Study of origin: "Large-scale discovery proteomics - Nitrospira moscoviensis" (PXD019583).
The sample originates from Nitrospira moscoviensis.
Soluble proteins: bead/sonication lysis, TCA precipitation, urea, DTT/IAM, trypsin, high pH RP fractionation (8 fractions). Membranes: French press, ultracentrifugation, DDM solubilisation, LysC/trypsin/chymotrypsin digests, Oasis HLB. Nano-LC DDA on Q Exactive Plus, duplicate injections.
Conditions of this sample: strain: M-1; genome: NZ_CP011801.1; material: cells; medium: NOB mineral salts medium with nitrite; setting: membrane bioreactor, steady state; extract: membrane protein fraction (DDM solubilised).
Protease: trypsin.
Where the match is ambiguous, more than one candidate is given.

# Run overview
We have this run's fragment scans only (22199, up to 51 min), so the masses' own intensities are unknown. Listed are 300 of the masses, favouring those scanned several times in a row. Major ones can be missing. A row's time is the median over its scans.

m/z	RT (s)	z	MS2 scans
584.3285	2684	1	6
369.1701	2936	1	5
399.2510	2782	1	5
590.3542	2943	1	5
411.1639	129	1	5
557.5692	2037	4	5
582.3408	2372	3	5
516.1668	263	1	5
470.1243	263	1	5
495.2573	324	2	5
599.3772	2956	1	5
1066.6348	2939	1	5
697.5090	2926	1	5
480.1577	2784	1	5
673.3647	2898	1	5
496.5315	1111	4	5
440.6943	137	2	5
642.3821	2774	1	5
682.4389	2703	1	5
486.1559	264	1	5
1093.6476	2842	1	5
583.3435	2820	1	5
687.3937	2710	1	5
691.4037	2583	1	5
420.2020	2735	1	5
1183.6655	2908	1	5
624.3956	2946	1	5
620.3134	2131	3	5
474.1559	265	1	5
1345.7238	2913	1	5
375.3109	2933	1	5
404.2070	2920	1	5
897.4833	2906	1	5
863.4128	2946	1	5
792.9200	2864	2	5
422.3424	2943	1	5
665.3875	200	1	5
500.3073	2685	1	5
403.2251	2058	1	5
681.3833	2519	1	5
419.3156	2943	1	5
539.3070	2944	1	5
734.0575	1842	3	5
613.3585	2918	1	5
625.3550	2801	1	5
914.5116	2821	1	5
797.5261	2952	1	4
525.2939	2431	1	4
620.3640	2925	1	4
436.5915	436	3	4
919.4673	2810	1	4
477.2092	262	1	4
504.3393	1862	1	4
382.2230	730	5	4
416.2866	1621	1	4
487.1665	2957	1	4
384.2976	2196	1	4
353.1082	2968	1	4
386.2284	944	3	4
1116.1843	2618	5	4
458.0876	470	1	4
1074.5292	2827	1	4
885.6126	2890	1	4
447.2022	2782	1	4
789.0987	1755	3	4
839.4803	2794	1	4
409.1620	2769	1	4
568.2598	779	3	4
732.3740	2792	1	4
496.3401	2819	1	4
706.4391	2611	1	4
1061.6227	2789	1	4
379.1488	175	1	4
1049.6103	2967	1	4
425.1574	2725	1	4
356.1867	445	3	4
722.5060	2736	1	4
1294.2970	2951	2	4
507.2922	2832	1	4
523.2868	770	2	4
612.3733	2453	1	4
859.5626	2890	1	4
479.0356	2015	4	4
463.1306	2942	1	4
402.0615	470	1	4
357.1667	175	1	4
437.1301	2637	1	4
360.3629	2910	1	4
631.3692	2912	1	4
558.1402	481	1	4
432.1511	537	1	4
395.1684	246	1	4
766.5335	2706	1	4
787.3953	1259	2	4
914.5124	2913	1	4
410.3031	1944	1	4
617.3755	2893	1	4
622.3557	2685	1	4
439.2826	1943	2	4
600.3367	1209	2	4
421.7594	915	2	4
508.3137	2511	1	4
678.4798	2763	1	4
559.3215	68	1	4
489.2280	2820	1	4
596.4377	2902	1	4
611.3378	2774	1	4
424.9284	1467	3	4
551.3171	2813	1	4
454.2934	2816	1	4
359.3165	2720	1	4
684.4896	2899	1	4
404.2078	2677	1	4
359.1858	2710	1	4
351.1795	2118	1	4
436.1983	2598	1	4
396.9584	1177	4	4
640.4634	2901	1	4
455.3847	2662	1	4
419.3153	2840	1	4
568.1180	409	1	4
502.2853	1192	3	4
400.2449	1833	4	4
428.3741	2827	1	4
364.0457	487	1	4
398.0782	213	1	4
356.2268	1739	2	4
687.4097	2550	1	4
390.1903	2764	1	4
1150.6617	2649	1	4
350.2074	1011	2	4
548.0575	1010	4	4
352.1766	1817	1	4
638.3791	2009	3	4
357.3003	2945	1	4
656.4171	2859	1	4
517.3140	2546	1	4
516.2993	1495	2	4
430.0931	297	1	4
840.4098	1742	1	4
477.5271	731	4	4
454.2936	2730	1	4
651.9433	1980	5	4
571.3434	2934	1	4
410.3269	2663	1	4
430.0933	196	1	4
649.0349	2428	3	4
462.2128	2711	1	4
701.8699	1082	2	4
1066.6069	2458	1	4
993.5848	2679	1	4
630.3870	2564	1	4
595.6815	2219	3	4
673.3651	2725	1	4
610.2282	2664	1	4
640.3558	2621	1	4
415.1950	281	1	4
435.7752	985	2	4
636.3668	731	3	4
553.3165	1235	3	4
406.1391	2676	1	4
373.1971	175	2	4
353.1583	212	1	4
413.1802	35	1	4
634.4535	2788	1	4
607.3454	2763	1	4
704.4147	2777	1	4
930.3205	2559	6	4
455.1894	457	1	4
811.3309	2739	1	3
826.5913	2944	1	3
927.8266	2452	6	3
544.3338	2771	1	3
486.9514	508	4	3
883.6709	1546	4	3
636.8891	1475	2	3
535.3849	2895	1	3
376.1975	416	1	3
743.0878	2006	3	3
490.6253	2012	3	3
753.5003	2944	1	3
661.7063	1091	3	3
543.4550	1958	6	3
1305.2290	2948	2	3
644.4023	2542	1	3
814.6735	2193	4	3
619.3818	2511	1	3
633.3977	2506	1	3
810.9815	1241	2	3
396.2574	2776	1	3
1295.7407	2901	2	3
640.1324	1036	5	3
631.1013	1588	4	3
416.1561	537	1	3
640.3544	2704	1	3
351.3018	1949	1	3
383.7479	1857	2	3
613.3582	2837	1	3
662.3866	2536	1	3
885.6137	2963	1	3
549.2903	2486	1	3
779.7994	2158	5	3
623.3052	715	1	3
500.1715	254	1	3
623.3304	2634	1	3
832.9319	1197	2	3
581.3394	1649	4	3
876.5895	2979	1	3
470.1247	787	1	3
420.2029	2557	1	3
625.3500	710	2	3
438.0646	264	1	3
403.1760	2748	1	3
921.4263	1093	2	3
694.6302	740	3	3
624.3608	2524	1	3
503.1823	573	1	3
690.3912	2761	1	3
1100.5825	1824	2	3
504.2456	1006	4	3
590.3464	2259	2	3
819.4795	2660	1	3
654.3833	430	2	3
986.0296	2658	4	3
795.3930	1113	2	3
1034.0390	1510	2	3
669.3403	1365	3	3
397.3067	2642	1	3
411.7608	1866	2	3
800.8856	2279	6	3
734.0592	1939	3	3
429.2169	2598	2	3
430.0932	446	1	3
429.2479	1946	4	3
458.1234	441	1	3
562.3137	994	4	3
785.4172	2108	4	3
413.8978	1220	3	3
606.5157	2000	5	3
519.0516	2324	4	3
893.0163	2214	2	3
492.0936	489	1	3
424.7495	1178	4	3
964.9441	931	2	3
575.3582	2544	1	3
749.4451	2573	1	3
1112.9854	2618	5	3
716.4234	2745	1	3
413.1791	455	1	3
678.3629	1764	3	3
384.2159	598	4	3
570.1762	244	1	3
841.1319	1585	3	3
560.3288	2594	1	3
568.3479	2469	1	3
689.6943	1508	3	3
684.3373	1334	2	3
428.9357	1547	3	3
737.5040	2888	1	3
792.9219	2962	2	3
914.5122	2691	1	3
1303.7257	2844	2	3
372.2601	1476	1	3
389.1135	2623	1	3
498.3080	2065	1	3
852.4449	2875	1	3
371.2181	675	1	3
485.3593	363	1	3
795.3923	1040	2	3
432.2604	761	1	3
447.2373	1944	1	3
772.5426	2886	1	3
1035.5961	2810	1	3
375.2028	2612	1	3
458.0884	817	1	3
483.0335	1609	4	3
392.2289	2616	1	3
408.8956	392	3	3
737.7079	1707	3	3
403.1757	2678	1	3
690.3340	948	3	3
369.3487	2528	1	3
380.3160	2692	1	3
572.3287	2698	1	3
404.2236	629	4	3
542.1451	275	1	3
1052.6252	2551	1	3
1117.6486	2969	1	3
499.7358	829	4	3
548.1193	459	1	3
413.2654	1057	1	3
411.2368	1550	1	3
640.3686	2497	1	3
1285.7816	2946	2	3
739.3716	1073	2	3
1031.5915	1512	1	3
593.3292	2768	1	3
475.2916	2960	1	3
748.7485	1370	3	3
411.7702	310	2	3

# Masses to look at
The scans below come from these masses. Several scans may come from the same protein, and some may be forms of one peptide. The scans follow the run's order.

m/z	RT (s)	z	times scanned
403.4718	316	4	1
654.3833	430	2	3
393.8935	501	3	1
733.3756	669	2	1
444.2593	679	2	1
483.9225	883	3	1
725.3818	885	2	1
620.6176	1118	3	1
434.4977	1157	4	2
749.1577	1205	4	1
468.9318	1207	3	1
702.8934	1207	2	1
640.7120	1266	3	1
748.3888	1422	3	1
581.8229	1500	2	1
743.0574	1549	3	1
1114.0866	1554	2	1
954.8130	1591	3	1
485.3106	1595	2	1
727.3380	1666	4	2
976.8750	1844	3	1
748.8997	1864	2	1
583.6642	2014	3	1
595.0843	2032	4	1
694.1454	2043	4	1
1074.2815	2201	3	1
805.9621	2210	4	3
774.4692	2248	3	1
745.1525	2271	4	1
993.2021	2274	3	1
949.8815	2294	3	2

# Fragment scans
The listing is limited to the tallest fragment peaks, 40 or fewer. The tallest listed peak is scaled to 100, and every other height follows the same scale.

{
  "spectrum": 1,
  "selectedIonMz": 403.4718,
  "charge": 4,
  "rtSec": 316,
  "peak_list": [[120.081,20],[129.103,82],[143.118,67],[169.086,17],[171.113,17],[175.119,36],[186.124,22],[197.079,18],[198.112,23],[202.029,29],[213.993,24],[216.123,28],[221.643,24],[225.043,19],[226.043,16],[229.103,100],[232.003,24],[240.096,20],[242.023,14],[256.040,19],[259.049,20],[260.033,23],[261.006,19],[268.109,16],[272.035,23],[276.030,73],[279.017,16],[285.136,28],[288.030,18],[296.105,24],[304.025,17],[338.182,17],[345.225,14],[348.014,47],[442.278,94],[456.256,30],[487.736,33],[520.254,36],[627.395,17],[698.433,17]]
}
Peak annotations: 175.119 [y1]; 345.225 [y3]; 442.278 [y4]; 221.643 [y4^2+]; 627.395 [y6]; 698.433 [y7]; 186.124 [a2]
Best hit: VNQEENKAAGKPAVR
Match probability: 0.90
From: ATP synthase subunit beta (atpD, A0A0K2G7Z8)

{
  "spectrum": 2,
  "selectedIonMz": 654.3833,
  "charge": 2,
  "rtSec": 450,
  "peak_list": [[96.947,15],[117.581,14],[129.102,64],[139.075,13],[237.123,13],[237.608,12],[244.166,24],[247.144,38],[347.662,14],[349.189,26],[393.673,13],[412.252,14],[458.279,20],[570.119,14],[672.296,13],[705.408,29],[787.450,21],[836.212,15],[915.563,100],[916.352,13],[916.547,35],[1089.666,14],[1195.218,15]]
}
Peak annotations: 244.166 [y2]; 412.252 [y4]; 705.408 [y6]; 915.563 [y8]; 458.279 [y8^2+]; 129.102 [y1-H2O]
Best hit: KTYPIHRPAPK
Match probability: 0.90
From: ATP synthase subunit beta (atpD, A0A0K2G7Z8)

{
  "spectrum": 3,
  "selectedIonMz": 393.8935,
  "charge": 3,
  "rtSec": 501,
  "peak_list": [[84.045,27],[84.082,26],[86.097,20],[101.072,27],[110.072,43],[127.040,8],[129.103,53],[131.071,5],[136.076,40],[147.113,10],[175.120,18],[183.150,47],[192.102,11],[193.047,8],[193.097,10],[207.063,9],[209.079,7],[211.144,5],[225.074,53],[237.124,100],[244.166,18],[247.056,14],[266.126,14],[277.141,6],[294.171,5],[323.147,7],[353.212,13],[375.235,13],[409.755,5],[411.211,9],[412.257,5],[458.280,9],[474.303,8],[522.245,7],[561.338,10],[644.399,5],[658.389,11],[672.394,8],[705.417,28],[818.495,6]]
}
Against scan 2, this peptide measures about 128.09 Da lighter. The peaks in common include scan 2's y2, y4, y6 and y8^2+.
Peak annotations: 147.113 [y1]; 244.166 [y2]; 412.257 [y4]; 705.417 [y6]; 353.212 [y6^2+]; 818.495 [y7]; 409.755 [y7^2+]; 458.280 [y8^2+]; 129.103 [y1-H2O]; 237.124 [a2]; 183.150 [internal PI-CO]; 211.144 [internal PI]; 672.394 [internal PIHRPA]; 84.082 [imm K-NH3]; 86.097 [imm L/I]; 110.072 [imm H]; 136.076 [imm Y]
Best hit: TYPIHRPAPK
Match probability: 0.99
From: ATP synthase subunit beta (atpD, A0A0K2G7Z8)

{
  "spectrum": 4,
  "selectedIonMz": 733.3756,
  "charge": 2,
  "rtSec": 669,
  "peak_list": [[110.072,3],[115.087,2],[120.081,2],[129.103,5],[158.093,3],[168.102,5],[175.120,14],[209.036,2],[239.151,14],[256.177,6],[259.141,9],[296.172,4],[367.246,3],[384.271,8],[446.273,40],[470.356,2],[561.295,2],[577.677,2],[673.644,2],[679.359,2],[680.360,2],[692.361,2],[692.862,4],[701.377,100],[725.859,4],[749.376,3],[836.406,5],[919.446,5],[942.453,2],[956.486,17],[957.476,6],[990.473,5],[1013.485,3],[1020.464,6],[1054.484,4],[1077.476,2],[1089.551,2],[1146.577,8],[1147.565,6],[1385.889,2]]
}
Peak annotations: 175.120 [y1]; 446.273 [y4]; 561.295 [y5]; 749.376 [y7]; 836.406 [y8]; 1054.484 [y10]; 256.177 [b2]; 1020.464 [b10]; 158.093 [y1-NH3]; 259.141 [y2-NH3]; 919.446 [y9-CH4SO]; 1089.551 [y11-CH4SO]; 1146.577 [y12-CH4SO]; 239.151 [b2-NH3]; 296.172 [b3-NH3]; 701.377 [precursor-CH4SO^2+]
Best hit: VRGVAM[Oxidation]SSTDGLTR
Match probability: 0.99
From: ATP synthase subunit beta (atpD, A0A0K2G7Z8)

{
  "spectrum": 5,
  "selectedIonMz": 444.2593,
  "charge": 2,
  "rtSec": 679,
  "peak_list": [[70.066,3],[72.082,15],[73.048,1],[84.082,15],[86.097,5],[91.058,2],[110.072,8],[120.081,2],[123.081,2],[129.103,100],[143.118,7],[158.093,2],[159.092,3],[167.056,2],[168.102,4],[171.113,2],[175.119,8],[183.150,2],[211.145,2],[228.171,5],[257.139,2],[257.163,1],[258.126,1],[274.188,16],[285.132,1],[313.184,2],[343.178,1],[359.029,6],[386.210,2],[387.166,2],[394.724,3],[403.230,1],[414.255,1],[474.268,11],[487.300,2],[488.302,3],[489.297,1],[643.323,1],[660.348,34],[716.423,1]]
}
Peak annotations: 175.119 [y1]; 274.188 [y2]; 403.230 [y3]; 474.268 [y4]; 660.348 [y5]; 394.724 [y6^2+]; 228.171 [b2]; 414.255 [b3]; 158.093 [y1-NH3]; 257.163 [y2-NH3]; 643.323 [y5-NH3]; 211.145 [b2-NH3]; 387.166 [internal WAE]; 72.082 [imm V]; 84.082 [imm K-NH3]; 159.092 [imm W]
Best hit: VKWAEVR
Match probability: 0.99
From: DUF481 domain-containing protein (NITMOv2_0200, A0A0K2G6T4)

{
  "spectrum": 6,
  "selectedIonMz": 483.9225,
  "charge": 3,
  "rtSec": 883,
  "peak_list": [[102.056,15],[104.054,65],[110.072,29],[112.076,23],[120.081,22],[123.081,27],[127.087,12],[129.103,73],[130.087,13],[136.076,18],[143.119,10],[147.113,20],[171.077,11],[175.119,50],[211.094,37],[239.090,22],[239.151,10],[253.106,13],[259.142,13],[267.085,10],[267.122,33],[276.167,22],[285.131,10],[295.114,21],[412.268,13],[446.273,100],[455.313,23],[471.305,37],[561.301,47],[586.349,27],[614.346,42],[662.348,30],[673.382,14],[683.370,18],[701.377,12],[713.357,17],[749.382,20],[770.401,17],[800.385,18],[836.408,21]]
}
Relative to scan 4, the neutral mass is about 15.99 Da lighter. The peaks in common include scan 4's y1, y4, y5, y7 and y8.
Peak annotations: 175.119 [y1]; 276.167 [y2]; 446.273 [y4]; 561.301 [y5]; 662.348 [y6]; 749.382 [y7]; 836.408 [y8]; 412.268 [b4]; 614.346 [b6]; 701.377 [b7]; 259.142 [y2-NH3]; 239.151 [b2-NH3]; 683.370 [b7-H2O]; 770.401 [b8-H2O]; 586.349 [a6]; 673.382 [a7]; 104.054 [imm M]
Best hit: VRGVAMSSTDGLTR
Match probability: 0.99
From: ATP synthase subunit beta (atpD, A0A0K2G7Z8)

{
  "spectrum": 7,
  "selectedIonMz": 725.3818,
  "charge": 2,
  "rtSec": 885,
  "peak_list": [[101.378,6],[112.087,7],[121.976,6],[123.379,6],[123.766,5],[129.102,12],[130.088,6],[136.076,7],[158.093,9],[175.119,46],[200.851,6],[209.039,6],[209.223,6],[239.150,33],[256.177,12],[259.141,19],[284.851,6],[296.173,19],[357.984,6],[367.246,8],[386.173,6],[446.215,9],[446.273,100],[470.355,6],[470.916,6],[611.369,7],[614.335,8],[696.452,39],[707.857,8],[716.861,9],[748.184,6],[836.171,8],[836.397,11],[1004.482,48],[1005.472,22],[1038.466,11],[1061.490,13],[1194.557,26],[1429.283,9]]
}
The same neutral mass as scan 6, at another charge and at about the same time. Shared peaks include scan 6's b6, y1, y4 and y8.
Peak annotations: 175.119 [y1]; 446.273 [y4]; 836.397 [y8]; 1038.466 [y10]; 1194.557 [y12]; 256.177 [b2]; 614.335 [b6]; 1004.482 [b10]; 1061.490 [b11]; 158.093 [y1-NH3]; 259.141 [y2-NH3]; 239.150 [b2-NH3]; 296.173 [b3-NH3]; 716.861 [precursor-NH3^2+]; 112.087 [imm R-NH3]
Best hit: VRGVAMSSTDGLTR
Match probability: 0.90
From: ATP synthase subunit beta (atpD, A0A0K2G7Z8)

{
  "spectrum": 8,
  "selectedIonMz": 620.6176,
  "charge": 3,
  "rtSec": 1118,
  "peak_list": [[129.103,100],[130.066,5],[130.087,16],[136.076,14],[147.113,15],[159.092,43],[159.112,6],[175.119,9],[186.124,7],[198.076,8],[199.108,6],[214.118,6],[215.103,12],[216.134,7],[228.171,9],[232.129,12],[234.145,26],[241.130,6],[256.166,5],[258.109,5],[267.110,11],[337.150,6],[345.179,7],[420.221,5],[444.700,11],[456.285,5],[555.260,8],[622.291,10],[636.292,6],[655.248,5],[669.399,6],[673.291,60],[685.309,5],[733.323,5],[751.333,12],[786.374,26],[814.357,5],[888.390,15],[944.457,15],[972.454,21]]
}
Peak annotations: 147.113 [y1]; 234.145 [y2]; 622.291 [y5]; 751.333 [y6]; 888.390 [y7]; 444.700 [y7^2+]; 673.291 [b6]; 337.150 [b6^2+]; 786.374 [b7]; 972.454 [b8]; 555.260 [b9^2+]; 685.309 [b11^2+]; 129.103 [y1-H2O]; 130.087 [y1-NH3]; 216.134 [y2-H2O]; 345.179 [y3-H2O]; 733.323 [y6-H2O]; 241.130 [b2-NH3]; 944.457 [a8]; 258.109 [internal QE]; 267.110 [internal HE]; 159.092 [imm W]
Best hit: TREGNDLWHEMQESK
Match probability: 0.99
From: ATP synthase subunit beta (atpD, A0A0K2G7Z8)

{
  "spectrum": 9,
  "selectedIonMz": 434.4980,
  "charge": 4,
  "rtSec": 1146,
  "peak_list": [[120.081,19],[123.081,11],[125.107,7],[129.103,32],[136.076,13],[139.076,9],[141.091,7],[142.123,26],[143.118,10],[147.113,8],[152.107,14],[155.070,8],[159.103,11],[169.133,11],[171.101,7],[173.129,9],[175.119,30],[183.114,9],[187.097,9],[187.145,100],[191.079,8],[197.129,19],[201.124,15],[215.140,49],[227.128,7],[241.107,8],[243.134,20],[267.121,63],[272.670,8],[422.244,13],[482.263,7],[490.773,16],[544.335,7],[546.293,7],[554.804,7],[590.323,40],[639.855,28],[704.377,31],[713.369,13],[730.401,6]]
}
Peak annotations: 175.119 [y1]; 544.335 [y4]; 272.670 [y4^2+]; 730.401 [y6]; 422.244 [y7^2+]; 490.773 [y8^2+]; 554.804 [y9^2+]; 590.323 [y10^2+]; 639.855 [y11^2+]; 704.377 [y12^2+]; 215.140 [b2]; 713.369 [y6-NH3]; 482.263 [y8-NH3^2+]; 546.293 [y9-NH3^2+]; 197.129 [b2-H2O]; 187.145 [a2]; 243.134 [internal LE]
Best hit: LTLEVAQHLGENRVR
Match probability: 0.99
From: ATP synthase subunit beta (atpD, A0A0K2G7Z8)

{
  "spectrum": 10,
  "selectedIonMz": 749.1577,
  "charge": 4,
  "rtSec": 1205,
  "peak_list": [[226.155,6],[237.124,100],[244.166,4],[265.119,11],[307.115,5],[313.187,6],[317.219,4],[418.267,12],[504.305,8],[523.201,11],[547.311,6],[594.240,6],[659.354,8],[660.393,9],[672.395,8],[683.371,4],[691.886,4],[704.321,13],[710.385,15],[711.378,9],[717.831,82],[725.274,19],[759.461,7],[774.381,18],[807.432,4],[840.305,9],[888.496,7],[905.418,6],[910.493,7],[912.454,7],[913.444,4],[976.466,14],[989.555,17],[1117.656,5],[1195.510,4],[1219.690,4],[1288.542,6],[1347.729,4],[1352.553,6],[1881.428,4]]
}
Peak annotations: 317.219 [y3]; 418.267 [y4]; 547.311 [y5]; 660.393 [y6]; 759.461 [y7]; 888.496 [y8]; 989.555 [y9]; 1117.656 [y10]; 1347.729 [y12]; 710.385 [y19^3+]; 910.493 [y24^3+]; 265.119 [b2]; 237.124 [a2]; 226.155 [internal PK]; 504.305 [internal PIHR]; 672.395 [internal PIHRPA]
Best hit: TYPIHRPAPKLEDQETKTEVLETGIK
Match probability: 0.90
From: ATP synthase subunit beta (atpD, A0A0K2G7Z8)

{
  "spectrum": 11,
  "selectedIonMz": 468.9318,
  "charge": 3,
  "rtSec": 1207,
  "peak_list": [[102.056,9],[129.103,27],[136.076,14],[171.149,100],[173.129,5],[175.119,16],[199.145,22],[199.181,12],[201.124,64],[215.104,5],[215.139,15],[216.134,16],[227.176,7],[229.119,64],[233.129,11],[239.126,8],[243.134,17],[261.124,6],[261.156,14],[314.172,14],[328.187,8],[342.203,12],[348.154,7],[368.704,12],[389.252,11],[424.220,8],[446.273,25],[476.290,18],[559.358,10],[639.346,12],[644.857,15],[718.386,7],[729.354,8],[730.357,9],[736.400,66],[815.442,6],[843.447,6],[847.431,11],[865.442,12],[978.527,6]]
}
Peak annotations: 261.156 [y3]; 389.252 [y4]; 639.346 [y6]; 736.400 [y7]; 368.704 [y7^2+]; 865.442 [y8]; 978.527 [y9]; 199.145 [b2]; 314.172 [b3]; 129.103 [y1-H2O]; 718.386 [y7-H2O]; 847.431 [y8-H2O]; 424.220 [y8-H2O^2+]; 171.149 [a2]; 199.181 [internal LL-CO]; 201.124 [internal DL-CO]; 215.104 [internal VD]; 215.139 [internal LE-CO]; 216.134 [internal SK]; 227.176 [internal LL]; 229.119 [internal DL]; 233.129 [internal PY-CO]; 243.134 [internal LE]; 261.124 [internal PY]; 328.187 [internal VDL]; 342.203 [internal DLL]; 348.154 [internal PYS]; 102.056 [imm E]; 136.076 [imm Y]
Best hit: VVDLLEPYSKGGK
Match probability: 0.99
From: ATP synthase subunit beta (atpD, A0A0K2G7Z8)

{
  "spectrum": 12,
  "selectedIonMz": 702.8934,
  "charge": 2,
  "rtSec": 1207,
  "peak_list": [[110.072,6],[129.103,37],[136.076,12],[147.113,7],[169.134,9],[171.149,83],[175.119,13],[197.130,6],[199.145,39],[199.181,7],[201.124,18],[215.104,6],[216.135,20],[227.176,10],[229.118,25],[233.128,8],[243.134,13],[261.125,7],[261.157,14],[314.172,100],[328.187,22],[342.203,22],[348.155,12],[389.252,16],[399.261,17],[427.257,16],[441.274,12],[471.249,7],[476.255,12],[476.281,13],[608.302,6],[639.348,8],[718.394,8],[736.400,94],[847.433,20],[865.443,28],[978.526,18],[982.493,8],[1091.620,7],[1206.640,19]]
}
Same neutral mass as scan 11, in a different charge state and at about the same time. Recurring here: scan 11's b2, b3, y3, y4, y6, y7, y8 and y9.
Peak annotations: 147.113 [y1]; 261.157 [y3]; 389.252 [y4]; 476.281 [y5]; 639.348 [y6]; 736.400 [y7]; 865.443 [y8]; 978.526 [y9]; 1091.620 [y10]; 1206.640 [y11]; 199.145 [b2]; 314.172 [b3]; 427.257 [b4]; 129.103 [y1-H2O]; 718.394 [y7-H2O]; 847.433 [y8-H2O]; 171.149 [a2]; 399.261 [a4]; 199.181 [internal LL-CO]; 201.124 [internal DL-CO]; 215.104 [internal VD]; 216.135 [internal SK]; 227.176 [internal LL]; 229.118 [internal DL]; 233.128 [internal PY-CO]; 243.134 [internal LE]; 261.125 [internal PY]; 328.187 [internal VDL]; 342.203 [internal DLL]; 348.155 [internal PYS]; 441.274 [internal VDLL]; 471.249 [internal DLLE]; 476.255 [internal PYSK]; 136.076 [imm Y]
Best hit: VVDLLEPYSKGGK
Match probability: 0.99
From: ATP synthase subunit beta (atpD, A0A0K2G7Z8)

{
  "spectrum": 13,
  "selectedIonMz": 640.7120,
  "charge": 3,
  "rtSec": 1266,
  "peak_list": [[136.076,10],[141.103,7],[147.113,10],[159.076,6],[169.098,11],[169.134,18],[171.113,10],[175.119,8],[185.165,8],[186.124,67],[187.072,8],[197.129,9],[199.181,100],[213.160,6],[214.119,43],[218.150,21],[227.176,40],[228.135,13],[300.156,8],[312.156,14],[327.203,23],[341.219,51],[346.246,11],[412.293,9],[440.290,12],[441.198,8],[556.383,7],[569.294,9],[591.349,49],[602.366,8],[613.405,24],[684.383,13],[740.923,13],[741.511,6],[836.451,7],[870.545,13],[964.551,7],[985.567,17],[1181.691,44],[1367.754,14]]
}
Peak annotations: 147.113 [y1]; 218.150 [y2]; 346.246 [y3]; 556.383 [y5]; 613.405 [y6]; 870.545 [y8]; 985.567 [y9]; 1181.691 [y11]; 591.349 [y11^2+]; 1367.754 [y13]; 684.383 [y13^2+]; 740.923 [y14^2+]; 227.176 [b2]; 341.219 [b3]; 440.290 [b4]; 199.181 [a2]; 412.293 [a4]; 159.076 [internal GE-CO]; 169.134 [internal PV-CO]; 171.113 [internal LG]; 185.165 [internal VL-CO]; 186.124 [internal KG]; 187.072 [internal GE]; 197.129 [internal PV]; 213.160 [internal VL]; 214.119 [internal NV]; 228.135 [internal IN]; 300.156 [internal LGE]; 312.156 [internal PVD]; 327.203 [internal INV]; 441.198 [internal EPVD]; 569.294 [internal PVDEK]
Best hit: LINVLGEPVDEKGPIKAK
Match probability: 0.99
From: ATP synthase subunit beta (atpD, A0A0K2G7Z8)

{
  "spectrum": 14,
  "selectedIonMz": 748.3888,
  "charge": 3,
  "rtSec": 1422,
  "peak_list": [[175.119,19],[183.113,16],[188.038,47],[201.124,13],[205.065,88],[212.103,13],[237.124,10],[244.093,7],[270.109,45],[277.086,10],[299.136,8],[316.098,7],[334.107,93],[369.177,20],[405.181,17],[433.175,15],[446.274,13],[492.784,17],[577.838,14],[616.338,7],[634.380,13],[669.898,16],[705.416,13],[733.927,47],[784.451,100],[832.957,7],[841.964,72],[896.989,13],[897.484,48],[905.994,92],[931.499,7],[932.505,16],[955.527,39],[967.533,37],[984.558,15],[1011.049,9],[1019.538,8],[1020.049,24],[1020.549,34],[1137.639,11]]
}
Peak annotations: 175.119 [y1]; 446.274 [y4]; 984.558 [y9]; 492.784 [y9^2+]; 577.838 [y11^2+]; 634.380 [y12^2+]; 669.898 [y13^2+]; 705.416 [y14^2+]; 733.927 [y15^2+]; 784.451 [y16^2+]; 841.964 [y17^2+]; 905.994 [y18^2+]; 955.527 [y19^2+]; 1020.049 [y20^2+]; 205.065 [b2]; 334.107 [b3]; 433.175 [b4]; 967.533 [y9-NH3]; 1137.639 [y11-NH3]; 832.957 [y17-H2O^2+]; 896.989 [y18-H2O^2+]; 897.484 [y18-NH3^2+]; 1011.049 [y20-H2O^2+]; 270.109 [b3-CH4SO]; 316.098 [b3-H2O]; 369.177 [b4-CH4SO]; 405.181 [a4]; 244.093 [internal QD]; 277.086 [internal M[Oxidation]E]; 1020.549 [y20^2+ isotope]
Best hit: GM[Oxidation]EVQDTGAAIAVPVGRETLGR
Match probability: 0.99
From: ATP synthase subunit beta (atpD, A0A0K2G7Z8)

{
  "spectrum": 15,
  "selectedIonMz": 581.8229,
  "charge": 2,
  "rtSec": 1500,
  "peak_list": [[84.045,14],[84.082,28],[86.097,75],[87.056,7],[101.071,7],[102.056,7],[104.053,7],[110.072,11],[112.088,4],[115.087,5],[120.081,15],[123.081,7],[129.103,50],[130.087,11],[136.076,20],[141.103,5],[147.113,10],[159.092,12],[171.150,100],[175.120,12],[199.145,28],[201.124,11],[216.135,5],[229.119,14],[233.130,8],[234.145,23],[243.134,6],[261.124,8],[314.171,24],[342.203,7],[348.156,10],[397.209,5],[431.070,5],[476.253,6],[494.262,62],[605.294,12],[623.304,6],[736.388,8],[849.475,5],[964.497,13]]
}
Against scan 12, the neutral mass is about 242.14 Da lighter. Shared peaks include scan 12's b2, b3 and y1. Shifted by that mass: scan 12's y5 to 234.145 (y2 here), y6 to 397.209 (y3 here), y7 to 494.262 (y4 here), y8 to 623.304 (y5 here), y9 to 736.388 (y6 here).
Peak annotations: 147.113 [y1]; 234.145 [y2]; 397.209 [y3]; 494.262 [y4]; 623.304 [y5]; 736.388 [y6]; 849.475 [y7]; 964.497 [y8]; 199.145 [b2]; 314.171 [b3]; 129.103 [y1-H2O]; 130.087 [y1-NH3]; 216.135 [y2-H2O]; 476.253 [y4-H2O]; 605.294 [y5-H2O]; 171.150 [a2]; 201.124 [internal DL-CO]; 229.119 [internal DL]; 233.130 [internal PY-CO]; 243.134 [internal LE]; 261.124 [internal PY]; 342.203 [internal DLL]; 348.156 [internal PYS]; 84.045 [imm E-H2O]; 84.082 [imm K-NH3]; 86.097 [imm L/I]; 102.056 [imm E]; 136.076 [imm Y]
Best hit: VVDLLEPYSK
Match probability: 0.99
From: ATP synthase subunit beta (atpD, A0A0K2G7Z8)

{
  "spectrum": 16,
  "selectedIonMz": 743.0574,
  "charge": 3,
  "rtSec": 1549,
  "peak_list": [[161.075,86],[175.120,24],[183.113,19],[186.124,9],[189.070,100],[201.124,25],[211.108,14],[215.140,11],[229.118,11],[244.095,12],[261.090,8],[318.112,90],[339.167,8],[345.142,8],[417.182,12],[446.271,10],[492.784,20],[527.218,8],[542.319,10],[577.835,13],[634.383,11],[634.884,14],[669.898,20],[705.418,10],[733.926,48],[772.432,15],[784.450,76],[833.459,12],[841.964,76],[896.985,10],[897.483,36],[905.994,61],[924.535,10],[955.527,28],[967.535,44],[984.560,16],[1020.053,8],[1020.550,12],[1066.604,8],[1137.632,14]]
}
Against scan 14, this peptide measures about 15.99 Da lighter. Recurring here: scan 14's y13^2+, y14^2+, y15^2+, y16^2+, y17^2+, y18^2+, y19^2+ and y20^2+. Shifted by that mass: scan 14's b2 to 189.070, b3 to 318.112, b4 to 417.182.
Peak annotations: 175.120 [y1]; 446.271 [y4]; 984.560 [y9]; 492.784 [y9^2+]; 542.319 [y10^2+]; 577.835 [y11^2+]; 634.383 [y12^2+]; 669.898 [y13^2+]; 705.418 [y14^2+]; 733.926 [y15^2+]; 784.450 [y16^2+]; 841.964 [y17^2+]; 905.994 [y18^2+]; 955.527 [y19^2+]; 1020.053 [y20^2+]; 189.070 [b2]; 318.112 [b3]; 417.182 [b4]; 967.535 [y9-NH3]; 1066.604 [y10-NH3]; 1137.632 [y11-NH3]; 833.459 [y17-NH3^2+]; 896.985 [y18-H2O^2+]; 897.483 [y18-NH3^2+]; 161.075 [a2]; 201.124 [internal EV-CO]; 211.108 [internal EV-H2O]; 215.140 [internal TL]; 229.118 [internal EV]; 244.095 [internal QD]; 261.090 [internal ME]; 345.142 [internal QDT]; 634.884 [y12^2+ isotope]; 1020.550 [y20^2+ isotope]
Best hit: GMEVQDTGAAIAVPVGRETLGR
Match probability: 0.99
From: ATP synthase subunit beta (atpD, A0A0K2G7Z8)

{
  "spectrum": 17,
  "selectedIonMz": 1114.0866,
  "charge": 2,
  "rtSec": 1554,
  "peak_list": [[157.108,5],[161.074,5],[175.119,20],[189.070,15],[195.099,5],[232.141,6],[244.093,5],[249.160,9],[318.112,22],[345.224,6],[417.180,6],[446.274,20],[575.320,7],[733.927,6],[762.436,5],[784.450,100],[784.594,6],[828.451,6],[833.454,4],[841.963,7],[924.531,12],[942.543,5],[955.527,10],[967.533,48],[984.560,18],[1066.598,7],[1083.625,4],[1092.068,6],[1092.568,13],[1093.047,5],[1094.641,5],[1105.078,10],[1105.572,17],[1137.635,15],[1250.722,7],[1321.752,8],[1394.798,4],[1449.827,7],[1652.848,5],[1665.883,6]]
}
The same neutral mass as scan 16, in a different charge state and at about the same time. Recurring here: that scan's b4, y1, y4, y9, y15^2+, y16^2+, y17^2+ and y19^2+.
Peak annotations: 175.119 [y1]; 232.141 [y2]; 345.224 [y3]; 446.274 [y4]; 575.320 [y5]; 984.560 [y9]; 1083.625 [y10]; 733.927 [y15^2+]; 784.450 [y16^2+]; 841.963 [y17^2+]; 955.527 [y19^2+]; 189.070 [b2]; 318.112 [b3]; 417.180 [b4]; 1652.848 [b17]; 157.108 [y1-H2O]; 967.533 [y9-NH3]; 1066.598 [y10-NH3]; 1137.635 [y11-NH3]; 1250.722 [y12-NH3]; 1321.752 [y13-NH3]; 1449.827 [y15-NH3]; 1665.883 [y17-NH3]; 833.454 [y17-NH3^2+]; 161.074 [a2]; 1105.078 [precursor-H2O^2+]; 1105.572 [precursor-NH3^2+]; 244.093 [internal QD]
Best hit: GMEVQDTGAAIAVPVGRETLGR
Match probability: 0.99
From: ATP synthase subunit beta (atpD, A0A0K2G7Z8)

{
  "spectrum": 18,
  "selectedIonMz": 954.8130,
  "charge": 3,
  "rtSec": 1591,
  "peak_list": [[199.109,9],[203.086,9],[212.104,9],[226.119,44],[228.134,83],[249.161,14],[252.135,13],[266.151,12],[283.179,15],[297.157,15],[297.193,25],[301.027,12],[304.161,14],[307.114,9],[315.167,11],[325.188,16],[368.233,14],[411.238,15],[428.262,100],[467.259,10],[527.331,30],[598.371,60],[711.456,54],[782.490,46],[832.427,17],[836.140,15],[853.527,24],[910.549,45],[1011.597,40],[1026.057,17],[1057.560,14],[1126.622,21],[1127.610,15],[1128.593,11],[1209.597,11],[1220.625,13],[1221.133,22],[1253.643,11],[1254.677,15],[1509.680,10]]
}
Peak annotations: 428.262 [y4]; 527.331 [y5]; 598.371 [y6]; 711.456 [y7]; 782.490 [y8]; 853.527 [y9]; 910.549 [y10]; 1011.597 [y11]; 1126.622 [y12]; 1254.677 [y13]; 1057.560 [y21^2+]; 228.134 [b3]; 1509.680 [b15]; 411.238 [y4-NH3]; 203.086 [internal AM]
Best hit: GVAMSSTDGLTRGM[Oxidation]EVQDTGAAIAVPVGR
Match probability: 0.85
From: ATP synthase subunit beta (atpD, A0A0K2G7Z8)

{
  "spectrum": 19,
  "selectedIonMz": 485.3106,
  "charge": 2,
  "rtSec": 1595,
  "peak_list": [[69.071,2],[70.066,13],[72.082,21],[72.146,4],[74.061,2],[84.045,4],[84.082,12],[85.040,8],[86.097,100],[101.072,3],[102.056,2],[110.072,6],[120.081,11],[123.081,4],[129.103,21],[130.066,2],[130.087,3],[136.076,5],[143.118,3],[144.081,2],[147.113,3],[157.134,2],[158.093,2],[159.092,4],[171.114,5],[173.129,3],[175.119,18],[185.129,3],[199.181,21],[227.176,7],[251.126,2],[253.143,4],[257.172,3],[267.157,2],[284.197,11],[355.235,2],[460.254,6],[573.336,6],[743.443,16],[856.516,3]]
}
Peak annotations: 175.119 [y1]; 460.254 [y4]; 573.336 [y5]; 743.443 [y7]; 227.176 [b2]; 284.197 [b3]; 158.093 [y1-NH3]; 199.181 [a2]; 143.118 [internal LG-CO]; 157.134 [internal LA-CO]; 171.114 [internal LG]; 185.129 [internal LA]; 355.235 [internal GLLA]; 72.082 [imm V]; 86.097 [imm L/I]
Best hit: ILGLLAVDR
Match probability: 0.99
From: AsmA domain-containing protein (NITMOv2_0201, A0A0K2G6P0)

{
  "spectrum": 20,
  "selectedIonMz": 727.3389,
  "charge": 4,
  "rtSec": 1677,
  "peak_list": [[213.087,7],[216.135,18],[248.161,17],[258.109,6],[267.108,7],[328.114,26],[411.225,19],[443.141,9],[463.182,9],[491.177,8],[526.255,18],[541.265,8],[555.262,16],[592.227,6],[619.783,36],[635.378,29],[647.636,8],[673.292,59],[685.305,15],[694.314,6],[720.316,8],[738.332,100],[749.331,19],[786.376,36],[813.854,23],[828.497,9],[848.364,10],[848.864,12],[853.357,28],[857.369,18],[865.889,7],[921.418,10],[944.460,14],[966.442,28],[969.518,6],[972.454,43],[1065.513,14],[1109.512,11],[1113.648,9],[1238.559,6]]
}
Against scan 8, this peptide measures about 1046.50 Da heavier. Shared peaks include that scan's b6, b7, b8, b9^2+ and b11^2+.
Peak annotations: 248.161 [y2]; 411.225 [y3]; 526.255 [y4]; 738.332 [y6]; 853.357 [y7]; 966.442 [y8]; 1065.513 [y9]; 673.292 [b6]; 786.376 [b7]; 972.454 [b8]; 1109.512 [b9]; 555.262 [b9^2+]; 1238.559 [b10]; 619.783 [b10^2+]; 685.305 [b11^2+]; 749.331 [b12^2+]; 813.854 [b13^2+]; 857.369 [b14^2+]; 921.418 [b15^2+]; 647.636 [b16^3+]; 720.316 [y6-H2O]; 848.364 [b14-H2O^2+]; 848.864 [b14-NH3^2+]; 944.460 [a8]; 213.087 [internal DP]; 216.135 [internal SK]; 258.109 [internal QE]; 267.108 [internal HE]; 328.114 [internal DPD]; 443.141 [internal DPDD]; 491.177 [internal PDDY]; 592.227 [internal PDDYT]
Best hit: TREGNDLWHEMQESKVIDPDDYTK
Match probability: 0.99
From: ATP synthase subunit beta (atpD, A0A0K2G7Z8)

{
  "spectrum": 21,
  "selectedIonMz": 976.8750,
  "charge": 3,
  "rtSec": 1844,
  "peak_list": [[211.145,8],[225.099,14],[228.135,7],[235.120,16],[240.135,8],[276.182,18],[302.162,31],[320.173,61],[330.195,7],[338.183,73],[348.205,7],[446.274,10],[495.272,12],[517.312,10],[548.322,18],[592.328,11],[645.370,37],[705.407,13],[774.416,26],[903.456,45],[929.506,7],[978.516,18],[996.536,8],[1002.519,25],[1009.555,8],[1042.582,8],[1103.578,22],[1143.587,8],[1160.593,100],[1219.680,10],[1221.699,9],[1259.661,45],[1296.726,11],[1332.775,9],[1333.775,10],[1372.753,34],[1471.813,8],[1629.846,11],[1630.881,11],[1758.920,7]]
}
Peak annotations: 446.274 [y4]; 517.312 [y5]; 774.416 [y8]; 903.456 [y9]; 1002.519 [y10]; 1103.578 [y11]; 1160.593 [y12]; 1259.661 [y13]; 1372.753 [y14]; 1471.813 [y15]; 1758.920 [y18]; 338.183 [b3]; 548.322 [b5]; 645.370 [b6]; 929.506 [b8]; 1042.582 [b9]; 320.173 [b3-H2O]; 211.145 [internal PL]; 225.099 [internal SH]; 235.120 [internal HP]; 348.205 [internal HPL]; 495.272 [internal LPFH]; 592.328 [internal PLPFH]; 705.407 [internal PLPFHL]
Best hit: ISHPLPFHLKEGTVLVGTVEEGAAGTLR
Match probability: 0.99
From: DUF481 domain-containing protein (NITMOv2_0200, A0A0K2G6T4)

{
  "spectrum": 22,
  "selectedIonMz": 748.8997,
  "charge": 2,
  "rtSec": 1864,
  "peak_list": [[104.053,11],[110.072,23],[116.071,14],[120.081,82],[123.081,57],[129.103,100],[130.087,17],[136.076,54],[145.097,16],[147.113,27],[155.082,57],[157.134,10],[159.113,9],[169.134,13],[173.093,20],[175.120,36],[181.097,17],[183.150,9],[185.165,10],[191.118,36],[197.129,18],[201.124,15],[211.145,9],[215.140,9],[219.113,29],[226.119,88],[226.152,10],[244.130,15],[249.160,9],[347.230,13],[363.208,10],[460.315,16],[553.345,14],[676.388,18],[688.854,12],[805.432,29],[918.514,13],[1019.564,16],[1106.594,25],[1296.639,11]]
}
Peak annotations: 147.113 [y1]; 347.230 [y3]; 460.315 [y4]; 676.388 [y6]; 805.432 [y7]; 918.514 [y8]; 1019.564 [y9]; 1106.594 [y10]; 173.093 [b2]; 244.130 [b3]; 129.103 [y1-H2O]; 130.087 [y1-NH3]; 155.082 [b2-H2O]; 226.119 [b3-H2O]; 145.097 [a2]; 191.118 [internal AF-CO]; 197.129 [internal TI-H2O]; 201.124 [internal TV]; 215.140 [internal TI]; 219.113 [internal AF]; 120.081 [imm F]
Best hit: ATAFSTIETDLTVK
Match probability: 0.99
From: AsmA domain-containing protein (NITMOv2_0201, A0A0K2G6P0)

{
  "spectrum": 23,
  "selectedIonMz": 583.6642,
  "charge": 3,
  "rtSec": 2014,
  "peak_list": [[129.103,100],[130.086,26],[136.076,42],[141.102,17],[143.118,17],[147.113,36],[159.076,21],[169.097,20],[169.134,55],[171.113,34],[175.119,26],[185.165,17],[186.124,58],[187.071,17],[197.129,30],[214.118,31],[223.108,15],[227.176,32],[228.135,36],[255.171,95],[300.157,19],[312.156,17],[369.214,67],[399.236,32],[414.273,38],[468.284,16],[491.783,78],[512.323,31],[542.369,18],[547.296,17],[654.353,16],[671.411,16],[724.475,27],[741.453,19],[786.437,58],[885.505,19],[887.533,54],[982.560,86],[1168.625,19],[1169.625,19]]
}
Peak annotations: 147.113 [y1]; 414.273 [y4]; 542.369 [y5]; 671.411 [y6]; 786.437 [y7]; 885.505 [y8]; 982.560 [y9]; 491.783 [y9^2+]; 1168.625 [y11]; 255.171 [b2]; 369.214 [b3]; 468.284 [b4]; 129.103 [y1-H2O]; 130.086 [y1-NH3]; 547.296 [y10-H2O^2+]; 227.176 [a2]; 143.118 [internal LG-CO]; 159.076 [internal GE-CO]; 169.134 [internal PV-CO]; 171.113 [internal LG]; 186.124 [internal KG]; 187.071 [internal GE]; 197.129 [internal PV]; 214.118 [internal NV]; 228.135 [internal IN]; 300.157 [internal LGE]; 312.156 [internal PVD]; 1169.625 [y11 isotope]
Best hit: [Formyl]-LINVLGEPVDEKGPIK
Match probability: 0.85
From: ATP synthase subunit beta (atpD, A0A0K2G7Z8)

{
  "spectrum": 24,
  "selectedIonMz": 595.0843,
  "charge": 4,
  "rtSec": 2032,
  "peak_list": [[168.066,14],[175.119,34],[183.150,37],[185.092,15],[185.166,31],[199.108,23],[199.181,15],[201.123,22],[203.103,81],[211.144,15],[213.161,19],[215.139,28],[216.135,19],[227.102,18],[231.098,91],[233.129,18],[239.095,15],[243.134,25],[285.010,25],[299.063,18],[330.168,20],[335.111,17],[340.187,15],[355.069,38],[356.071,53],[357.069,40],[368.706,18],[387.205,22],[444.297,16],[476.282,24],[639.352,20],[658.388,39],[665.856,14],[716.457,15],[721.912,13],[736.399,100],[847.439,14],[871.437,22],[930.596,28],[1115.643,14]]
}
Peak annotations: 476.282 [y5]; 639.352 [y6]; 736.399 [y7]; 368.706 [y7^2+]; 231.098 [b2]; 330.168 [b3]; 847.439 [y8-H2O]; 203.103 [a2]; 340.187 [internal LEP]
Best hit: TEVLETGIKVVDLLEPYSKGGK picked at isotope +2
Match probability: 0.60
From: ATP synthase subunit beta (atpD, A0A0K2G7Z8), if the peptide is right

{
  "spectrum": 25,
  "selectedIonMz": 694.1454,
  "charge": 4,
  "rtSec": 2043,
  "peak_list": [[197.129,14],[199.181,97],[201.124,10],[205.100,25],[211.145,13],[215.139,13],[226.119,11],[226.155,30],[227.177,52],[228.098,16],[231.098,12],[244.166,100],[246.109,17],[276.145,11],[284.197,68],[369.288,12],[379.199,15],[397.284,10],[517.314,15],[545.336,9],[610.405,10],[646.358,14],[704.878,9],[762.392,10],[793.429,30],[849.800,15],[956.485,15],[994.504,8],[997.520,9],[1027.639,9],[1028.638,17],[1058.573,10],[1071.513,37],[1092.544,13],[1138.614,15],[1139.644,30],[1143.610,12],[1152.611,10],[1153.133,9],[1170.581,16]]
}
Peak annotations: 244.166 [y2]; 545.336 [y5]; 704.878 [y13^2+]; 762.392 [y14^2+]; 849.800 [y24^3+]; 227.177 [b2]; 284.197 [b3]; 397.284 [b4]; 226.155 [y2-H2O]; 199.181 [a2]; 369.288 [a4]; 197.129 [internal TL-H2O]; 201.124 [internal SI]; 215.139 [internal TL]
Best hit: ILGLLAVDRVSIDGGTLTYRDLSTPK
Match probability: 0.90
From: AsmA domain-containing protein (NITMOv2_0201, A0A0K2G6P0)

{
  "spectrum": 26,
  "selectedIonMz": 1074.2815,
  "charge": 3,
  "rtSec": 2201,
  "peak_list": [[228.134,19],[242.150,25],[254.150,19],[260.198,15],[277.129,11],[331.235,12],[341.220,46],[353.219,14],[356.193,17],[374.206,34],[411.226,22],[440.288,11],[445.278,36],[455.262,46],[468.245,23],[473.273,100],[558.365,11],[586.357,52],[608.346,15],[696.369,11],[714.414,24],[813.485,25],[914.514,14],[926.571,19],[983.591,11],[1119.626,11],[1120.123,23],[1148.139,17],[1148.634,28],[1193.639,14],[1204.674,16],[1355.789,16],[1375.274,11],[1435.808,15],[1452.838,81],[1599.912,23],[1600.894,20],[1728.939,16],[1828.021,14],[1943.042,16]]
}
Peak annotations: 260.198 [y2]; 331.235 [y3]; 445.278 [y4]; 608.346 [y5]; 1355.789 [y12]; 1452.838 [y13]; 1599.912 [y14]; 1728.939 [y15]; 1828.021 [y16]; 914.514 [y16^2+]; 1943.042 [y17]; 1119.626 [y20^2+]; 1148.139 [y21^2+]; 1204.674 [y22^2+]; 374.206 [b4]; 473.273 [b5]; 586.357 [b6]; 714.414 [b7]; 813.485 [b8]; 926.571 [b9]; 983.591 [b10]; 1435.808 [y13-NH3]; 356.193 [b4-H2O]; 455.262 [b5-H2O]; 228.134 [b5-H2O^2+]; 558.365 [a6]; 242.150 [internal IQ]; 254.150 [internal GPV]; 341.220 [internal VIQ]; 353.219 [internal GPVV]; 411.226 [internal PVVD]; 440.288 [internal VIQV]; 1120.123 [y20^2+ isotope]; 1148.634 [y21^2+ isotope]
Best hit: STGKVIQVIGPVVDVEFPPGRLPNIYNALK
Match probability: 0.99
From: ATP synthase subunit beta (atpD, A0A0K2G7Z8)

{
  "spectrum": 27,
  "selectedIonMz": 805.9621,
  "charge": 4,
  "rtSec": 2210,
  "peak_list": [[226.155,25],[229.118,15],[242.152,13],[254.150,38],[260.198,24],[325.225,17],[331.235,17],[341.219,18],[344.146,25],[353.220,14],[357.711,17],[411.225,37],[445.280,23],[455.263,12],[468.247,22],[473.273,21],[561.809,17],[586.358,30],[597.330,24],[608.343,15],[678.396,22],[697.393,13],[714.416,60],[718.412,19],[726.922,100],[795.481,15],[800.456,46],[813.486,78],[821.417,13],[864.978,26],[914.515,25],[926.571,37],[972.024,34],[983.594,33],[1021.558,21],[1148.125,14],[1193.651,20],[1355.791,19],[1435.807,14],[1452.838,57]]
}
Same neutral mass as scan 26, at another charge and at about the same time. Recurring here: scan 26's y2, y3, y4, y5, y12, y13, y16^2+ and y21^2+.
Peak annotations: 260.198 [y2]; 331.235 [y3]; 445.280 [y4]; 608.343 [y5]; 1355.791 [y12]; 678.396 [y12^2+]; 1452.838 [y13]; 726.922 [y13^2+]; 800.456 [y14^2+]; 864.978 [y15^2+]; 914.515 [y16^2+]; 972.024 [y17^2+]; 1021.558 [y18^2+]; 1148.125 [y21^2+]; 473.273 [b5]; 586.358 [b6]; 714.416 [b7]; 357.711 [b7^2+]; 813.486 [b8]; 926.571 [b9]; 983.594 [b10]; 1435.807 [y13-NH3]; 718.412 [y13-NH3^2+]; 455.263 [b5-H2O]; 795.481 [b8-H2O]; 229.118 [internal VE]; 242.152 [internal IQ]; 254.150 [internal GPV]; 341.219 [internal VIQ]; 344.146 [internal DVE]; 353.220 [internal GPVV]; 411.225 [internal PVVD]
Best hit: STGKVIQVIGPVVDVEFPPGRLPNIYNALK
Match probability: 0.99
From: ATP synthase subunit beta (atpD, A0A0K2G7Z8)

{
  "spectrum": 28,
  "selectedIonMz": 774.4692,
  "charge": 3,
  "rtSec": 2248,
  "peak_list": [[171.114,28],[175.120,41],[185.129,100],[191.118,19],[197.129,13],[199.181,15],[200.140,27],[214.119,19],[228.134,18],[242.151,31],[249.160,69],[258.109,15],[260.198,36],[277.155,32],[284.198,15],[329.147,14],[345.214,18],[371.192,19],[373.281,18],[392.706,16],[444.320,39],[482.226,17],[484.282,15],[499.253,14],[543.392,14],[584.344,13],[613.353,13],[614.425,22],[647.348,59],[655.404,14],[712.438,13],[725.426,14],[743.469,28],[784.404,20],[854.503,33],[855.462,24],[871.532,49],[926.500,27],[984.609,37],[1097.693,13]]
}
Peak annotations: 260.198 [y2]; 373.281 [y3]; 444.320 [y4]; 543.392 [y5]; 614.425 [y6]; 743.469 [y7]; 871.532 [y8]; 984.609 [y9]; 1097.693 [y10]; 185.129 [b2]; 284.198 [b3]; 584.344 [b6]; 712.438 [b7]; 854.503 [y8-NH3]; 171.114 [internal AV]; 200.140 [internal NL-CO]; 214.119 [internal VN]; 228.134 [internal NL]; 242.151 [internal LQ]; 258.109 [internal QE]; 329.147 [internal QEA]; 371.192 [internal LQE]; 484.282 [internal LLQE]
Best hit: IAVKDGKIEGVNLLQEAVAILK
Match probability: 0.99
From: AsmA domain-containing protein (NITMOv2_0201, A0A0K2G6P0)

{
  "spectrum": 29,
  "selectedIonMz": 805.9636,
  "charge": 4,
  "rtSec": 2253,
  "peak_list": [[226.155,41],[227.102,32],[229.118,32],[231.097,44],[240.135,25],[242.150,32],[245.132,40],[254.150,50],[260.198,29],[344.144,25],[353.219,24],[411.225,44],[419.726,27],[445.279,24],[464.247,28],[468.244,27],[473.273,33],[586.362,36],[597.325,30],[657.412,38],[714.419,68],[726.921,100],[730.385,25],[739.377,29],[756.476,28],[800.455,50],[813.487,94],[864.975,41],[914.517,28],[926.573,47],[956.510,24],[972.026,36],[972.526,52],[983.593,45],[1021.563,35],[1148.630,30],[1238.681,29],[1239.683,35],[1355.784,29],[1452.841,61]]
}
The same neutral mass as scan 26, at another charge. Recurring here: scan 26's b8, b9, b10, y2, y4, y12, y13 and y16^2+.
Peak annotations: 260.198 [y2]; 445.279 [y4]; 1355.784 [y12]; 1452.841 [y13]; 726.921 [y13^2+]; 800.455 [y14^2+]; 864.975 [y15^2+]; 914.517 [y16^2+]; 972.026 [y17^2+]; 1021.563 [y18^2+]; 473.273 [b5]; 586.362 [b6]; 714.419 [b7]; 813.487 [b8]; 926.573 [b9]; 983.593 [b10]; 229.118 [internal VE]; 242.150 [internal IQ]; 245.132 [internal FP]; 254.150 [internal GPV]; 353.219 [internal GPVV]; 411.225 [internal PVVD]; 972.526 [y17^2+ isotope]
Best hit: STGKVIQVIGPVVDVEFPPGRLPNIYNALK
Match probability: 0.99
From: ATP synthase subunit beta (atpD, A0A0K2G7Z8)

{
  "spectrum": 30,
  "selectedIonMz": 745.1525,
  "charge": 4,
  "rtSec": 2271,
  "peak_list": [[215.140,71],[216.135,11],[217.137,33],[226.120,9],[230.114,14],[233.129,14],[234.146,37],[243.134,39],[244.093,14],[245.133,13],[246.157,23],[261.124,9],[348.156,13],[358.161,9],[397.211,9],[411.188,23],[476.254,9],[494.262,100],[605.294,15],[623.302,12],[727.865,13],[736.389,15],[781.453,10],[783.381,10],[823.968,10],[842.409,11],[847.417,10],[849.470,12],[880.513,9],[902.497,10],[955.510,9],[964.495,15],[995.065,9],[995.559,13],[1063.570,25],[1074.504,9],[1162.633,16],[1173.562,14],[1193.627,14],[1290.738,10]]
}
Peak annotations: 234.146 [y2]; 397.211 [y3]; 494.262 [y4]; 623.302 [y5]; 736.389 [y6]; 849.470 [y7]; 964.495 [y8]; 1063.570 [y9]; 1162.633 [y10]; 1290.738 [y11]; 781.453 [y14^2+]; 902.497 [y16^2+]; 243.134 [b2]; 358.161 [b3]; 1074.504 [b9]; 1173.562 [b10]; 216.135 [y2-H2O]; 476.254 [y4-H2O]; 605.294 [y5-H2O]; 215.140 [a2]; 233.129 [internal PY-CO]; 244.093 [internal DQ]; 261.124 [internal PY]; 348.156 [internal PYS]
Best hit: LEDQETKTEVLETGIKVVDLLEPYSK picked at isotope +1
Match probability: 0.99
From: ATP synthase subunit beta (atpD, A0A0K2G7Z8)

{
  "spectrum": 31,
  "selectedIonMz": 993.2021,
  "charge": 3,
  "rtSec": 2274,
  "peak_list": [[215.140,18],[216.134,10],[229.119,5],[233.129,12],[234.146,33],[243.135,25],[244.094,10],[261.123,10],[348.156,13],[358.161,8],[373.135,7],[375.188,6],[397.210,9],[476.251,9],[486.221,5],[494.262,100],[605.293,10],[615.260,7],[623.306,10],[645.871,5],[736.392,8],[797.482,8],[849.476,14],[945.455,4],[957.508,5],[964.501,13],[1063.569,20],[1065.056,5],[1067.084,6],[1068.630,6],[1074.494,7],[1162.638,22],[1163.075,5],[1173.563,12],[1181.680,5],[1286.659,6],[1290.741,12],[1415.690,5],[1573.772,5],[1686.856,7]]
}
Peak annotations: 234.146 [y2]; 397.210 [y3]; 494.262 [y4]; 623.306 [y5]; 736.392 [y6]; 849.476 [y7]; 964.501 [y8]; 1063.569 [y9]; 1162.638 [y10]; 1290.741 [y11]; 645.871 [y11^2+]; 1067.084 [y19^2+]; 243.135 [b2]; 358.161 [b3]; 486.221 [b4]; 615.260 [b5]; 945.455 [b8]; 1074.494 [b9]; 1173.563 [b10]; 1286.659 [b11]; 1415.690 [b12]; 1573.772 [b14]; 1686.856 [b15]; 957.508 [b17^2+]; 216.134 [y2-H2O]; 476.251 [y4-H2O]; 605.293 [y5-H2O]; 215.140 [a2]; 229.119 [internal EV]; 233.129 [internal PY-CO]; 244.094 [internal DQ]; 261.123 [internal PY]; 348.156 [internal PYS]; 373.135 [internal EDQ]
Best hit: LEDQETKTEVLETGIKVVDLLEPYSK picked at isotope +1
Match probability: 0.99
From: ATP synthase subunit beta (atpD, A0A0K2G7Z8)

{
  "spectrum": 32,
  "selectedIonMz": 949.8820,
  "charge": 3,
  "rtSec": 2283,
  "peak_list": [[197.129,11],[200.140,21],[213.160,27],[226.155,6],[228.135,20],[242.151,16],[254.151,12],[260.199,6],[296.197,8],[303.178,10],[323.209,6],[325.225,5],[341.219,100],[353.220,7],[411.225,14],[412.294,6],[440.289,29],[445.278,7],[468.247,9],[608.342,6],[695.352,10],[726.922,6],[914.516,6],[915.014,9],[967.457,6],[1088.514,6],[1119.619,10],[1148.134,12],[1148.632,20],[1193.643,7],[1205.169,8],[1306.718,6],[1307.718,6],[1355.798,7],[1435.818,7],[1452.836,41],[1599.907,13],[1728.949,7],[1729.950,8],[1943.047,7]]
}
Against scan 27, this peptide measures about 373.20 Da lighter. The peaks in common include scan 27's y2, y4, y5, y13, y13^2+, y16^2+ and y21^2+. Moved by the same mass: that scan's b6 to 213.160 (b2 here), b7 to 341.219 (b3 here), b8 to 440.289 (b4 here).
Peak annotations: 260.199 [y2]; 445.278 [y4]; 608.342 [y5]; 1452.836 [y13]; 726.922 [y13^2+]; 1599.907 [y14]; 1728.949 [y15]; 914.516 [y16^2+]; 1943.047 [y17]; 1119.619 [y20^2+]; 1148.134 [y21^2+]; 213.160 [b2]; 341.219 [b3]; 440.289 [b4]; 1435.818 [y13-NH3]; 323.209 [b3-H2O]; 412.294 [a4]; 197.129 [internal PV]; 200.140 [internal QV-CO]; 228.135 [internal QV]; 242.151 [internal IQ]; 254.151 [internal GPV]; 296.197 [internal PVV]; 353.220 [internal GPVV]; 411.225 [internal PVVD]; 915.014 [y16^2+ isotope]; 1148.632 [y21^2+ isotope]; 1729.950 [y15 isotope]
Best hit: VIQVIGPVVDVEFPPGRLPNIYNALK
Match probability: 0.99
From: ATP synthase subunit beta (atpD, A0A0K2G7Z8)

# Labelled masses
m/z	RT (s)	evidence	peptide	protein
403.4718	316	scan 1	VNQEENKAAGKPAVR	atpD
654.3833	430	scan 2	KTYPIHRPAPK	atpD
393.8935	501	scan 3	TYPIHRPAPK	atpD
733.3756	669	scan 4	VRGVAM[Oxidation]SSTDGLTR	atpD
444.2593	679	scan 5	VKWAEVR	DUF481 domain-containing protein (A0A0K2G6T4)
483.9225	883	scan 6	VRGVAMSSTDGLTR	atpD
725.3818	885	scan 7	VRGVAMSSTDGLTR	atpD
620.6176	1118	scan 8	TREGNDLWHEMQESK	atpD
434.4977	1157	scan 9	LTLEVAQHLGENRVR	atpD
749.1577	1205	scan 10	TYPIHRPAPKLEDQETKTEVLETGIK	atpD
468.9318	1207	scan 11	VVDLLEPYSKGGK	atpD
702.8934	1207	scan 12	VVDLLEPYSKGGK	atpD
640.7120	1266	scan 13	LINVLGEPVDEKGPIKAK	atpD
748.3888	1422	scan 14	GM[Oxidation]EVQDTGAAIAVPVGRETLGR	atpD
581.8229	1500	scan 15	VVDLLEPYSK	atpD
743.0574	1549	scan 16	GMEVQDTGAAIAVPVGRETLGR	atpD
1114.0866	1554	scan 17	GMEVQDTGAAIAVPVGRETLGR	atpD
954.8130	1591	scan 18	GVAMSSTDGLTRGM[Oxidation]EVQDTGAAIAVPVGR	atpD
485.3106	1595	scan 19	ILGLLAVDR	AsmA domain-containing protein (A0A0K2G6P0)
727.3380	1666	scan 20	TREGNDLWHEMQESKVIDPDDYTK	atpD
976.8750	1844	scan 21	ISHPLPFHLKEGTVLVGTVEEGAAGTLR	DUF481 domain-containing protein (A0A0K2G6T4)
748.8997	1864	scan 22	ATAFSTIETDLTVK	AsmA domain-containing protein (A0A0K2G6P0)
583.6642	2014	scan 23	[Formyl]-LINVLGEPVDEKGPIK	atpD
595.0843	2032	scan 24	TEVLETGIKVVDLLEPYSKGGK picked at isotope +2 (uncertain)	atpD, if the peptide is right
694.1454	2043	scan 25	ILGLLAVDRVSIDGGTLTYRDLSTPK	AsmA domain-containing protein (A0A0K2G6P0)
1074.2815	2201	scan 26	STGKVIQVIGPVVDVEFPPGRLPNIYNALK	atpD
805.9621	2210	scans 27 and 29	STGKVIQVIGPVVDVEFPPGRLPNIYNALK	atpD
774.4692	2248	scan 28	IAVKDGKIEGVNLLQEAVAILK	AsmA domain-containing protein (A0A0K2G6P0)
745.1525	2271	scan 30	LEDQETKTEVLETGIKVVDLLEPYSK picked at isotope +1	atpD
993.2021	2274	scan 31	LEDQETKTEVLETGIKVVDLLEPYSK picked at isotope +1	atpD
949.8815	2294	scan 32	VIQVIGPVVDVEFPPGRLPNIYNALK	atpD

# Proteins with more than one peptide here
- Scans 1, 2, 3, 4, 6, 7, 8, 9, 10, 11, 12, 13, 14, 15, 16, 17, 18, 20, 23, 26, 27, 29, 30, 31 and 32: 17 peptides of ATP synthase subunit beta (atpD, A0A0K2G7Z8). These scans cover residues 2-153 and 192-215 of its 480 residues. Scan 24 may belong here too.
- Scans 5 and 21: 2 peptides of DUF481 domain-containing protein (NITMOv2_0200, A0A0K2G6T4). These scans cover residues 63-69 and 73-100 of its 356 residues.
- Scans 19, 22, 25 and 28: 4 peptides of AsmA domain-containing protein (NITMOv2_0201, A0A0K2G6P0). These scans cover residues 151-176, 377-398 and 409-422 of its 549 residues.